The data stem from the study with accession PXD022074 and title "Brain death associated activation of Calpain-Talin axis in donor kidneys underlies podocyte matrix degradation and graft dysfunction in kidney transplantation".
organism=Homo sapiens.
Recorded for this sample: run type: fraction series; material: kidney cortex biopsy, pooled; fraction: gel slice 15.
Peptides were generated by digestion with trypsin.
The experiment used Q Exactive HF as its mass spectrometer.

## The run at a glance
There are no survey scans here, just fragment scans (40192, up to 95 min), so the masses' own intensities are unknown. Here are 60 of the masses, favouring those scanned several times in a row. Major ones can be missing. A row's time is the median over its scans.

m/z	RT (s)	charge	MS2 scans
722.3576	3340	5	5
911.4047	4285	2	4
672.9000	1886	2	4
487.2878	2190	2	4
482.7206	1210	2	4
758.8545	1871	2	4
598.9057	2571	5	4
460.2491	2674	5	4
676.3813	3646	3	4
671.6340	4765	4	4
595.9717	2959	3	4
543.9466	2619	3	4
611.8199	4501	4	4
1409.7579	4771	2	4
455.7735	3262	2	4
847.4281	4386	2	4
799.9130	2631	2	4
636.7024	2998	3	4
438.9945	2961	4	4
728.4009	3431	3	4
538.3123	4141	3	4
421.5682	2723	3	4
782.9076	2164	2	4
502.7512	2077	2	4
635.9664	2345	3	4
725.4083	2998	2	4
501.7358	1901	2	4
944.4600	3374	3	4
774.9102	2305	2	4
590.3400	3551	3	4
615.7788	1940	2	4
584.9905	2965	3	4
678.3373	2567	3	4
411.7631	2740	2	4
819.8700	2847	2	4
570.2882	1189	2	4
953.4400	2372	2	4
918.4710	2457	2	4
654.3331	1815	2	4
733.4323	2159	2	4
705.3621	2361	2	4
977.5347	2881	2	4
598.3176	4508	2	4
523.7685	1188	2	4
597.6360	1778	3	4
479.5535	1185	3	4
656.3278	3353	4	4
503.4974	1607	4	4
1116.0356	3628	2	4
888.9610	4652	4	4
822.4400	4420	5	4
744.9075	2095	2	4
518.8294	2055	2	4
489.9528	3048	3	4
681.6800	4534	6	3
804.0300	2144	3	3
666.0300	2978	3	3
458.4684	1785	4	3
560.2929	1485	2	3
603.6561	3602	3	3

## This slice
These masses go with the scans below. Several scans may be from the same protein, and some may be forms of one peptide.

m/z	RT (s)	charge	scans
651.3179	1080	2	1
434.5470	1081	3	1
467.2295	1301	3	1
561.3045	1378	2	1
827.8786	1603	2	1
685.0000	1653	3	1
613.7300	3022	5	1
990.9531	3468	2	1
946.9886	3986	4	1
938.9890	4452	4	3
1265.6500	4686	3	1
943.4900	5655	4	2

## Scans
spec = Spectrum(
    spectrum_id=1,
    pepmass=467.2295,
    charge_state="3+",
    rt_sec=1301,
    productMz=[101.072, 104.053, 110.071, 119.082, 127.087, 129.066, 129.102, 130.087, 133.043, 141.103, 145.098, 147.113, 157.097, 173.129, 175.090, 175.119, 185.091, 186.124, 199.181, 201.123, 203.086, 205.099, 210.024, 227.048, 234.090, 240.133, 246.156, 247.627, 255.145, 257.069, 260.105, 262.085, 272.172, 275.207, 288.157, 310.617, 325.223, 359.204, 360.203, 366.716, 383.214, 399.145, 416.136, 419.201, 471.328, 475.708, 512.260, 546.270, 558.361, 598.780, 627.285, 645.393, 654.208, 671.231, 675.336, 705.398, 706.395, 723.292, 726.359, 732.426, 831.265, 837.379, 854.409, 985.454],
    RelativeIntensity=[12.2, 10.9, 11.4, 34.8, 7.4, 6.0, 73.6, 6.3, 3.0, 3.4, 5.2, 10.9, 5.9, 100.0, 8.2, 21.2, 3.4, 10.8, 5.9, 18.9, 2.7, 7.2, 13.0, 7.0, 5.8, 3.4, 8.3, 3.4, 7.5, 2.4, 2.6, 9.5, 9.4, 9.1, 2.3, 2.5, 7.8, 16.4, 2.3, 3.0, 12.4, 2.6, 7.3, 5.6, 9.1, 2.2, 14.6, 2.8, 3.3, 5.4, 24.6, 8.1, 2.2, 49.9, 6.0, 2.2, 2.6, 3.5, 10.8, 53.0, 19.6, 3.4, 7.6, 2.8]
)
Fragment matches:
175.119 → y1
246.156 → y2
383.214 → y3
512.260 → y4
627.285 → y5
726.359 → y6
854.409 → y7
985.454 → y8
186.124 → b2
546.270 → b5
247.627 → y4-H2O^2
837.379 → y7-NH3
419.201 → y7-NH3^2
598.780 → y10-H2O^2
101.072 → imm(Q)
104.053 → imm(M)
110.071 → imm(H)
Candidate sequences:
- GKQTMQVDEHAR (prob. 0.99)
Source protein: 3-ketoacyl-CoA thiolase, mitochondrial (ACAA2, P42765)

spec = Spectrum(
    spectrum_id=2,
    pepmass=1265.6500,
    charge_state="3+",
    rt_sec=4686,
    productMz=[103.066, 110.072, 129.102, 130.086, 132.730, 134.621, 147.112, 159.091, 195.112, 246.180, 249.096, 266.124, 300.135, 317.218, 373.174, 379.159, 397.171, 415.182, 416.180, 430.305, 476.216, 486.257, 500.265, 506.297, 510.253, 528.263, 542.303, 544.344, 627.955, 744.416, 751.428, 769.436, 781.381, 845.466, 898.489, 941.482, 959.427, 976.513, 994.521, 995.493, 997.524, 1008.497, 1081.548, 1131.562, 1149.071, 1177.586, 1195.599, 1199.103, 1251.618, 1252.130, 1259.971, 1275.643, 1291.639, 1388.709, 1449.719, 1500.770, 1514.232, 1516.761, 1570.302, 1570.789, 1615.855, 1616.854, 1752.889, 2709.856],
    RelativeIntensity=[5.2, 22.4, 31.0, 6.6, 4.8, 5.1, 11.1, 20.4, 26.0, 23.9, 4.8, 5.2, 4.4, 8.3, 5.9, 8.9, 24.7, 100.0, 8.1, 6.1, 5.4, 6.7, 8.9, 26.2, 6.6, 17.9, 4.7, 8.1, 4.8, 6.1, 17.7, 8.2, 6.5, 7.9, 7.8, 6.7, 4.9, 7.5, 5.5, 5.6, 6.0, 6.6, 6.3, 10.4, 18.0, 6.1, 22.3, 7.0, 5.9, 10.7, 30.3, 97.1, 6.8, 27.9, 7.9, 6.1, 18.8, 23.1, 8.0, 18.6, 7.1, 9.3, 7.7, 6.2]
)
Fragment matches:
147.112 → y1
246.180 → y2
317.218 → y3
430.305 → y4
544.344 → y5
744.416 → y7
845.466 → y8
976.513 → y9
1275.643 → y12
1388.709 → y13
1516.761 → y14
1615.855 → y15
1752.889 → y16
1149.071 → y21^2
1291.639 → y23^2
1570.302 → y28^2
415.182 → b4
528.263 → b5
769.436 → b7
898.489 → b8
129.102 → y1-H2O
130.086 → y1-NH3
195.112 → b2-H2O
397.171 → b4-H2O
510.253 → b5-H2O
751.428 → b7-H2O
995.493 → b9-H2O
1195.599 → b11-H2O
1081.548 → b19-H2O^2
1131.562 → b20-NH3^2
1252.130 → b22-NH3^2
1259.971 → precursor-NH3^3
266.124 → int QH
300.135 → int PMA
373.174 → int GSDI
486.257 → int KLED
110.072 → imm(H)
159.091 → imm(W)
1616.854 → y15+i
Candidate sequences:
- [Acetyl]-LGSDIKLEDSLWVSLTDQHVQLPMAMTAENLAVK (prob. 0.90)
Source protein: 3-ketoacyl-CoA thiolase, mitochondrial (ACAA2, P42765)

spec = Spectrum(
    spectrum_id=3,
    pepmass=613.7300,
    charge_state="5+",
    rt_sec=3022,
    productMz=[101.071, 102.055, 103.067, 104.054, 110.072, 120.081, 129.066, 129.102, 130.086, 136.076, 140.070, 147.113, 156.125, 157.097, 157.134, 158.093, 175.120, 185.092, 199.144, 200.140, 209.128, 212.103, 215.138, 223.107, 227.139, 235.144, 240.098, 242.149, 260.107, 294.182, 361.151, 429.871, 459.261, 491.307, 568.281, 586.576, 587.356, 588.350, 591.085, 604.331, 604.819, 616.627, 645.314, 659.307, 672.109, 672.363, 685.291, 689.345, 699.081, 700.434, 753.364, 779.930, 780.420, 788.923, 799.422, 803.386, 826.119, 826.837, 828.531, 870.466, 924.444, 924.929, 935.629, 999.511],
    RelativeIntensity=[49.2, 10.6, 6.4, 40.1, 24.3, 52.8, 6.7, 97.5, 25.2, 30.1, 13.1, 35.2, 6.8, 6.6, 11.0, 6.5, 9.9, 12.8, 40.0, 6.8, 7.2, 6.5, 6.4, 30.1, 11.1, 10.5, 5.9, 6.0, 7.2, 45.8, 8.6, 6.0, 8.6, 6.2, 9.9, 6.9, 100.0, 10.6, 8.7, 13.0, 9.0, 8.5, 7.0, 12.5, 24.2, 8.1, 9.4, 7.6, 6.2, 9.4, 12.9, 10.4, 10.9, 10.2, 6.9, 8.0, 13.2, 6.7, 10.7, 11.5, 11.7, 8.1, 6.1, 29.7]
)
Fragment matches:
147.113 → y1
294.182 → y2
587.356 → y5
700.434 → y6
828.531 → y7
361.151 → b3
129.102 → y1-H2O
130.086 → y1-NH3
212.103 → b2-H2O
685.291 → b6-H2O
803.386 → b14-H2O^2
924.444 → b16-H2O^2
924.929 → b16-NH3^2
101.071 → a1
215.138 → int TL
242.149 → int QL
260.107 → int MQ
102.055 → imm(E)
104.054 → imm(M)
110.072 → imm(H)
120.081 → imm(F)
Candidate sequences:
- QTMQVDEHARPQTTLEQLQKLPPVFK at M+2 (prob. 0.55)
Source protein: 3-ketoacyl-CoA thiolase, mitochondrial (ACAA2, P42765), if the peptide is right

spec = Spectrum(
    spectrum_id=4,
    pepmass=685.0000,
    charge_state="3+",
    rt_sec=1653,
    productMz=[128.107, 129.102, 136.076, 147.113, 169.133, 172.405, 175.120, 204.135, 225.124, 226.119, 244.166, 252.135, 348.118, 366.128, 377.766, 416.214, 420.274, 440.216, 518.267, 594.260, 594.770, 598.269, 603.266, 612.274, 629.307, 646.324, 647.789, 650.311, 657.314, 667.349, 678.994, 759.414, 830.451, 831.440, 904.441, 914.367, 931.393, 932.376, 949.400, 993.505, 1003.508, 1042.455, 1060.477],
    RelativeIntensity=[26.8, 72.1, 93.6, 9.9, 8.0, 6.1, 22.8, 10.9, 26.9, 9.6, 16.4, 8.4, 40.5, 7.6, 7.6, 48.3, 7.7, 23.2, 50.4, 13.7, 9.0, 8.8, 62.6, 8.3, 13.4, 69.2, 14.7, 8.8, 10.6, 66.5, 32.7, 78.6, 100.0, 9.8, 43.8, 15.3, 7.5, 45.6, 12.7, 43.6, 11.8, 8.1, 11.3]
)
Fragment matches:
175.120 → y1
518.267 → y4
646.324 → y5
759.414 → y6
830.451 → y7
993.505 → y8
657.314 → b5
932.376 → b7
1060.477 → b8
612.274 → b9^2
647.789 → b10^2
629.307 → y5-NH3
225.124 → b2-H2O
914.367 → b7-H2O
1042.455 → b8-H2O
603.266 → b9-H2O^2
128.107 → a1
678.994 → precursor-H2O^3
136.076 → imm(Y)
Candidate sequences:
- [Acetyl]-ISREEC[Carbamidomethyl]DKYALQSQQR (prob. 0.75)
Source protein: 3-ketoacyl-CoA thiolase, mitochondrial (ACAA2, P42765), if the peptide is right

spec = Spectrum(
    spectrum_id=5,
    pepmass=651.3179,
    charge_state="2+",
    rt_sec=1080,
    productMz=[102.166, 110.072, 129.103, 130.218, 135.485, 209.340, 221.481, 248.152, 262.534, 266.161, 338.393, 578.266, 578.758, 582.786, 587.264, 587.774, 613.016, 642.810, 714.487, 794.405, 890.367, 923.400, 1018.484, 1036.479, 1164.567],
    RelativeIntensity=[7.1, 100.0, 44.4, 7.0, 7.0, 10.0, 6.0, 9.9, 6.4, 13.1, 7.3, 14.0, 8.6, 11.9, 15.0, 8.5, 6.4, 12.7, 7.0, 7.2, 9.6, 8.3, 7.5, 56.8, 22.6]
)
Fragment matches:
923.400 → y7
1036.479 → y8
1164.567 → y9
582.786 → y9^2
266.161 → b2
578.266 → b9^2
129.103 → y1-H2O
248.152 → b2-H2O
642.810 → precursor-NH3^2
110.072 → imm(H)
Candidate sequences:
- HKISREEC[Carbamidomethyl]DK (prob. 0.90)
Source protein: 3-ketoacyl-CoA thiolase, mitochondrial (ACAA2, P42765)

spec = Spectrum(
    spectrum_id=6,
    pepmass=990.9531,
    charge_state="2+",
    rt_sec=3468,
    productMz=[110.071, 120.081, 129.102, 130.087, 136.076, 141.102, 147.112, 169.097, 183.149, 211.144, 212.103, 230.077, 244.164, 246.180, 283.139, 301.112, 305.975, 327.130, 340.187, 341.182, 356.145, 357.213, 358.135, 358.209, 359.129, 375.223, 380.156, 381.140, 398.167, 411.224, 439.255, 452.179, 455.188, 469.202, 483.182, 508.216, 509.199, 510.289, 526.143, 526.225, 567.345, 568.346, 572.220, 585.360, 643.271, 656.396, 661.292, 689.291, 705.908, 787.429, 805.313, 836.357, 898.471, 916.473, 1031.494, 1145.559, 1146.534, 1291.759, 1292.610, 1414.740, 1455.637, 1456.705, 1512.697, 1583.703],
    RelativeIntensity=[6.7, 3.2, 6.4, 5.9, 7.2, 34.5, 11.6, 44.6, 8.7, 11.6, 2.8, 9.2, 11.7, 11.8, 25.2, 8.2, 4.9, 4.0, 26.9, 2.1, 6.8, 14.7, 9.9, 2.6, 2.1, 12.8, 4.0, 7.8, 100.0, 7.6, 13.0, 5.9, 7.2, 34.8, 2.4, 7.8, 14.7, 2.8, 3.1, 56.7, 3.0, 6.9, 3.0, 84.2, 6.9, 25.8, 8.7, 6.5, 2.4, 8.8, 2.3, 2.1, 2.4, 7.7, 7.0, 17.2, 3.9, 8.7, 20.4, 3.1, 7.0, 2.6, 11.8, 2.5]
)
Fragment matches:
147.112 → y1
246.180 → y2
375.223 → y3
585.360 → y5
656.396 → y6
787.429 → y7
916.473 → y8
1031.494 → y9
1145.559 → y10
1292.610 → y11
1512.697 → y13
169.097 → b2
283.139 → b3
398.167 → b4
469.202 → b5
526.225 → b6
689.291 → b7
836.357 → b8
129.102 → y1-H2O
130.087 → y1-NH3
357.213 → y3-H2O
567.345 → y5-H2O
898.471 → y8-H2O
380.156 → b4-H2O
381.140 → b4-NH3
452.179 → b5-NH3
508.216 → b6-H2O
509.199 → b6-NH3
141.102 → a2
661.292 → a7
183.149 → int PI-CO
211.144 → int PI
230.077 → int ND
301.112 → int AND
340.187 → int PIE
358.135 → int NDAG
411.224 → int APIE
439.255 → int PIEV
120.081 → imm(F)
136.076 → imm(Y)
Candidate sequences:
- [Delta:H(2)C(2)]-AANDAGYFNDEMAPIEVK (prob. 0.85)
Source protein: 3-ketoacyl-CoA thiolase, mitochondrial (ACAA2, P42765)

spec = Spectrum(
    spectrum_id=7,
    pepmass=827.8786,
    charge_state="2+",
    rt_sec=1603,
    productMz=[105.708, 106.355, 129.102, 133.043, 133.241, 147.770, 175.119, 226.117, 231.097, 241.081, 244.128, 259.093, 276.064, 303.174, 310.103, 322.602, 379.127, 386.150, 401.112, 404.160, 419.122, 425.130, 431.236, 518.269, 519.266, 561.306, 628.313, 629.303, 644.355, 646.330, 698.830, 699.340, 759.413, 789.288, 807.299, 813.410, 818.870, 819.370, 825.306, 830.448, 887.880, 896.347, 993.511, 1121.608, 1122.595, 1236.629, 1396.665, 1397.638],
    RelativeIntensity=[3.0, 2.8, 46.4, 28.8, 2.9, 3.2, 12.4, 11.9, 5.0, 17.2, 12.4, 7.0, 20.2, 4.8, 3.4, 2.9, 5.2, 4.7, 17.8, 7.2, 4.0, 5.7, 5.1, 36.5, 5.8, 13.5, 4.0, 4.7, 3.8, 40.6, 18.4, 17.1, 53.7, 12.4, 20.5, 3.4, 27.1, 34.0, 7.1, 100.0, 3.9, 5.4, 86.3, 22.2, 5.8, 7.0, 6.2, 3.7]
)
Fragment matches:
175.119 → y1
303.174 → y2
431.236 → y3
518.269 → y4
646.330 → y5
759.413 → y6
830.448 → y7
993.511 → y8
1121.608 → y9
561.306 → y9^2
1236.629 → y10
1396.665 → y11
698.830 → y11^2
259.093 → b2
419.122 → b3
825.306 → b6
896.347 → b7
628.313 → y5-H2O
629.303 → y5-NH3
241.081 → b2-H2O
401.112 → b3-H2O
807.299 → b6-H2O
231.097 → a2
818.870 → precursor-H2O^2
819.370 → precursor-NH3^2
244.128 → int DK
276.064 → int C[Carbamidomethyl]D
404.160 → int C[Carbamidomethyl]DK
133.043 → imm(C(cam))
Candidate sequences:
- EEC[Carbamidomethyl]DKYALQSQQR (prob. 0.99)
Source protein: 3-ketoacyl-CoA thiolase, mitochondrial (ACAA2, P42765)

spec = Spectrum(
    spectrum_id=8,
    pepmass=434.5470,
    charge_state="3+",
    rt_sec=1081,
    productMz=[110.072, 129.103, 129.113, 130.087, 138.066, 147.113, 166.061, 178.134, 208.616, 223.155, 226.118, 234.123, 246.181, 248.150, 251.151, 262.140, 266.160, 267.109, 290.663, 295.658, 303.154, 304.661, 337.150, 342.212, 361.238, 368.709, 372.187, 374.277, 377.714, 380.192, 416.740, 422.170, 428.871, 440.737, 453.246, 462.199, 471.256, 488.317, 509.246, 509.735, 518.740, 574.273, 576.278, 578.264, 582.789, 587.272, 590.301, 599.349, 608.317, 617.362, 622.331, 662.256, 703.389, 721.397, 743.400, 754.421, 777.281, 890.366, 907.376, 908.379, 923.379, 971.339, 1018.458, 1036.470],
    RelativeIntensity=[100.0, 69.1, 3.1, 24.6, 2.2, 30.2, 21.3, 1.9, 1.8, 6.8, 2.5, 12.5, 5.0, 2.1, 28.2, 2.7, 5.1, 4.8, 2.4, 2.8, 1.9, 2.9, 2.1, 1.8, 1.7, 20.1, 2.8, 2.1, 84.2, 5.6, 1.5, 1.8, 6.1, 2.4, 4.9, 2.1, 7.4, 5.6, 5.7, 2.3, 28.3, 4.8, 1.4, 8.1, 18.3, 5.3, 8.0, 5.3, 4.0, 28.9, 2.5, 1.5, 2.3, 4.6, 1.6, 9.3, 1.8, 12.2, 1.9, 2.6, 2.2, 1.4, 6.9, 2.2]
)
The same neutral mass as scan 5, at another charge and at about the same time. The peaks in common include that scan's b2, b9^2, y7, y8 and y9^2.
Fragment matches:
147.113 → y1
262.140 → y2
422.170 → y3
923.379 → y7
462.199 → y7^2
1036.470 → y8
518.740 → y8^2
582.789 → y9^2
266.160 → b2
440.737 → b7^2
578.264 → b9^2
129.103 → y1-H2O
130.087 → y1-NH3
267.109 → y4-H2O^2
1018.458 → y8-H2O
509.735 → y8-H2O^2
574.273 → y9-NH3^2
248.150 → b2-H2O
361.238 → b3-H2O
428.871 → precursor-NH3^3
110.072 → imm(H)
129.113 → imm(R)
Candidate sequences:
- HKISREEC[Carbamidomethyl]DK (prob. 0.99)
Source protein: 3-ketoacyl-CoA thiolase, mitochondrial (ACAA2, P42765)

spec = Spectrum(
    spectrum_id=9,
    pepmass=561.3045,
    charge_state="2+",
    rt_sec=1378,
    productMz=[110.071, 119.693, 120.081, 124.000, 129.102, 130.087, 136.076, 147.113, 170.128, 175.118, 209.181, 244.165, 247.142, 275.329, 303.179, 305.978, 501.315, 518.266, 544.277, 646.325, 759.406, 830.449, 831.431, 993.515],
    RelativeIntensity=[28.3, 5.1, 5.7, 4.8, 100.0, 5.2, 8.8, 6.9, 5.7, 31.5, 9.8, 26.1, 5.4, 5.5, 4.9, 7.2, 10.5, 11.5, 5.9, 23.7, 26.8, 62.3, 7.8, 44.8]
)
Compared with scan 7, the neutral mass is about 533.15 Da lighter. Shared peaks include scan 7's y1, y2, y4, y5, y6, y7 and y8.
Fragment matches:
175.118 → y1
303.179 → y2
518.266 → y4
646.325 → y5
759.406 → y6
830.449 → y7
993.515 → y8
136.076 → imm(Y)
Candidate sequences:
- KYALQSQQR (prob. 0.99)
Source protein: 3-ketoacyl-CoA thiolase, mitochondrial (ACAA2, P42765)

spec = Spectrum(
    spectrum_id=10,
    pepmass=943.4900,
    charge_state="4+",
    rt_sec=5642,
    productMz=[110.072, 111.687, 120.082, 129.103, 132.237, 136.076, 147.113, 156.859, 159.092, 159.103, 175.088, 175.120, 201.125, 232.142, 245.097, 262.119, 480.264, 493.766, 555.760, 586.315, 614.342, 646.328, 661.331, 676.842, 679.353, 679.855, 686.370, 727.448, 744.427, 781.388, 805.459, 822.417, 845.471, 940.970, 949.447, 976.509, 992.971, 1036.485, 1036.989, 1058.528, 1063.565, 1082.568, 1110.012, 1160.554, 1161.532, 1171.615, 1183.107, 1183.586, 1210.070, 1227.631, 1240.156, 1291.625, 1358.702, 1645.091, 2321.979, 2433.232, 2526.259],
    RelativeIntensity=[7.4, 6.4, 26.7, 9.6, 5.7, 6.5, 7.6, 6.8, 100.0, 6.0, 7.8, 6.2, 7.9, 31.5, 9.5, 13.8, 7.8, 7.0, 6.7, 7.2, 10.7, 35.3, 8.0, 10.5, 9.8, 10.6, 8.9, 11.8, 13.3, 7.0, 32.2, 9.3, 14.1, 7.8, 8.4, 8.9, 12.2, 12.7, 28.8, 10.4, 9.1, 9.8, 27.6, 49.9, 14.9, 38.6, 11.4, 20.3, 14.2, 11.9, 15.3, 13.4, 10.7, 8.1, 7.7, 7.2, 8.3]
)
Fragment matches:
147.113 → y1
744.427 → y7
845.471 → y8
976.509 → y9
1291.625 → y12
646.328 → y12^2
614.342 → b6
727.448 → b7
1058.528 → b10
1171.615 → b11
586.315 → b11^2
679.353 → b12^2
1183.107 → b21^2
129.103 → y1-H2O
110.072 → imm(H)
159.092 → imm(W)
679.855 → b12^2+i
Candidate sequences:
- LGSDIKLEDSLWVSLTDQHVQLPM[Oxidation]AMTAENLAVK at M+2 (prob. 0.65)
- LGSDIKLEDSLWVSLTDQHVQLPMAM[Oxidation]TAENLAVK at M+2 (prob. 0.20)
Source protein: 3-ketoacyl-CoA thiolase, mitochondrial (ACAA2, P42765)

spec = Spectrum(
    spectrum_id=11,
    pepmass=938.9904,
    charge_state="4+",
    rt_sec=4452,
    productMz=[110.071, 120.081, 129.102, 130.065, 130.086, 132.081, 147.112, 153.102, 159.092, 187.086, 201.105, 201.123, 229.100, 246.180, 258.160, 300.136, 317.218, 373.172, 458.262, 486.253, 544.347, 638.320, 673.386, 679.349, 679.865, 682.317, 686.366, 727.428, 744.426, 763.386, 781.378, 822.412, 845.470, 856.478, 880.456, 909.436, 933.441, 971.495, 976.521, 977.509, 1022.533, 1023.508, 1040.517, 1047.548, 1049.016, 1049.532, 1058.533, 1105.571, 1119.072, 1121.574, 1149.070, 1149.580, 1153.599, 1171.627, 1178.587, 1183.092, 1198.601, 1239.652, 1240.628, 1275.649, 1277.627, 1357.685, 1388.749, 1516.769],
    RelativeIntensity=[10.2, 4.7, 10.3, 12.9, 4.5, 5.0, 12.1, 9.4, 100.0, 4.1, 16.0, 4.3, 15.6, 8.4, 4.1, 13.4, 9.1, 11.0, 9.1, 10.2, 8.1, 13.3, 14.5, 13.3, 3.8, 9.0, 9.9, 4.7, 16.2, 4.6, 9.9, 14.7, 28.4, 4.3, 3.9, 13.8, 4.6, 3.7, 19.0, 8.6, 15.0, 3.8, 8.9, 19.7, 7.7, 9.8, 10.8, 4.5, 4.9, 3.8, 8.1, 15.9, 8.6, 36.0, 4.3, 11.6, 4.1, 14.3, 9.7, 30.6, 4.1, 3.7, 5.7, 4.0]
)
Relative to scan 2, the neutral mass is about 42.00 Da lighter. The peaks in common include that scan's y3, y5, y7, y8, y9, y12, y14 and y21^2. Shifted by that mass: scan 2's b7 to 727.428, b8 to 856.478.
Fragment matches:
147.112 → y1
246.180 → y2
317.218 → y3
544.347 → y5
673.386 → y6
744.426 → y7
845.470 → y8
976.521 → y9
1047.548 → y10
1178.587 → y11
1275.649 → y12
638.320 → y12^2
1388.749 → y13
1516.769 → y14
1049.016 → y19^2
1105.571 → y20^2
1149.070 → y21^2
1198.601 → y22^2
373.172 → b4
486.253 → b5
727.428 → b7
856.478 → b8
971.495 → b9
1058.533 → b10
1171.627 → b11
1357.685 → b12
679.349 → b12^2
1119.072 → b20^2
1183.092 → b21^2
1239.652 → b22^2
129.102 → y1-H2O
130.086 → y1-NH3
686.366 → y13-NH3^2
153.102 → b2-H2O
1040.517 → b10-H2O
1153.599 → b11-H2O
763.386 → b14-H2O^2
458.262 → a5
201.105 → int PM-CO
201.123 → int SL
229.100 → int PM
300.136 → int PMA
110.071 → imm(H)
159.092 → imm(W)
1149.580 → y21^2+i
Candidate sequences:
- LGSDIKLEDSLWVSLTDQHVQLPMAMTAENLAVK (prob. 0.99)
Source protein: 3-ketoacyl-CoA thiolase, mitochondrial (ACAA2, P42765)

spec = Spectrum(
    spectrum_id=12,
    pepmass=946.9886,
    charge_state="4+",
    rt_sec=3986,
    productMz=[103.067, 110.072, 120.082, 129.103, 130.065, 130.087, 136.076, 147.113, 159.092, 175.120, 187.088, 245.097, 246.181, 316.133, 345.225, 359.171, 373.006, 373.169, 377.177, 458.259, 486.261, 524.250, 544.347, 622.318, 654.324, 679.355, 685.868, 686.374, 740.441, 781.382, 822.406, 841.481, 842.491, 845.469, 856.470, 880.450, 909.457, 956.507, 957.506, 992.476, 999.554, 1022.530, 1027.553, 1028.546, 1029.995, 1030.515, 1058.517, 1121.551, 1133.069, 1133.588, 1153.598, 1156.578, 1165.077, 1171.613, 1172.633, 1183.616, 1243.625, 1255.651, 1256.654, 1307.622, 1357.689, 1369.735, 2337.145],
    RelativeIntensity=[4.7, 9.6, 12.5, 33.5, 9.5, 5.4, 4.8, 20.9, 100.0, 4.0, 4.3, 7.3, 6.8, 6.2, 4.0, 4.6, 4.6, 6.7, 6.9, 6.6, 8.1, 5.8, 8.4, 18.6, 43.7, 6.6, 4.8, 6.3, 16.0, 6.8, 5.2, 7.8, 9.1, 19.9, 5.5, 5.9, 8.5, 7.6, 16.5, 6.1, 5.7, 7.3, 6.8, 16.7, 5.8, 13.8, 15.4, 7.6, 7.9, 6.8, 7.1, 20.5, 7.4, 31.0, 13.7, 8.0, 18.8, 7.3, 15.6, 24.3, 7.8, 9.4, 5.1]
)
Relative to scan 11, this peptide measures about 31.99 Da heavier. Shared peaks include that scan's b10, b11, b12, b12^2, y1, y2, y5 and y8. Shifted by that mass, divided by the ion's charge: that scan's y12 to 1307.622, y12^2 to 654.324, y20^2 to 1121.551, y21^2 to 1165.077.
Fragment matches:
147.113 → y1
246.181 → y2
544.347 → y5
845.469 → y8
1307.622 → y12
654.324 → y12^2
1121.551 → y20^2
1165.077 → y21^2
373.169 → b4
486.261 → b5
856.470 → b8
1058.517 → b10
1171.613 → b11
1357.689 → b12
679.355 → b12^2
129.103 → y1-H2O
130.087 → y1-NH3
1243.625 → y12-CH4SO
622.318 → y12-CH4SO^2
1133.069 → y21-CH4SO^2
1156.578 → y21-NH3^2
1153.598 → b11-H2O
458.259 → a5
245.097 → int PM[Oxidation]
316.133 → int PM[Oxidation]A
110.072 → imm(H)
159.092 → imm(W)
Candidate sequences:
- LGSDIKLEDSLWVSLTDQHVQLPM[Oxidation]AM[Oxidation]TAENLAVK (prob. 0.90)
Source protein: 3-ketoacyl-CoA thiolase, mitochondrial (ACAA2, P42765)

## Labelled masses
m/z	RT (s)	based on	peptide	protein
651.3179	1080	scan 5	HKISREEC[Carbamidomethyl]DK	ACAA2
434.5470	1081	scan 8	HKISREEC[Carbamidomethyl]DK	ACAA2
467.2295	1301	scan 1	GKQTMQVDEHAR	ACAA2
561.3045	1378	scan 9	KYALQSQQR	ACAA2
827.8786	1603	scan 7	EEC[Carbamidomethyl]DKYALQSQQR	ACAA2
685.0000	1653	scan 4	[Acetyl]-ISREEC[Carbamidomethyl]DKYALQSQQR (uncertain)	ACAA2, if the peptide is right
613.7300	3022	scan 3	QTMQVDEHARPQTTLEQLQKLPPVFK at M+2 (uncertain)	ACAA2, if the peptide is right
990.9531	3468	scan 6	[Delta:H(2)C(2)]-AANDAGYFNDEMAPIEVK	ACAA2
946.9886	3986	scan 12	LGSDIKLEDSLWVSLTDQHVQLPM[Oxidation]AM[Oxidation]TAENLAVK	ACAA2
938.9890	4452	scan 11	LGSDIKLEDSLWVSLTDQHVQLPMAMTAENLAVK	ACAA2
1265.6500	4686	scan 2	[Acetyl]-LGSDIKLEDSLWVSLTDQHVQLPMAMTAENLAVK	ACAA2
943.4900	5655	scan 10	LGSDIKLEDSLWVSLTDQHVQLPM[Oxidation]AMTAENLAVK at M+2 (site uncertain)	ACAA2

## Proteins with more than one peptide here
- Scans 1, 2, 5, 6, 7, 8, 9, 10, 11 and 12: 6 peptides of 3-ketoacyl-CoA thiolase, mitochondrial (ACAA2, P42765). These scans cover residues 138-189, 192-209 and 213-224 of its 397 residues. Scans 3 and 4 may belong here too.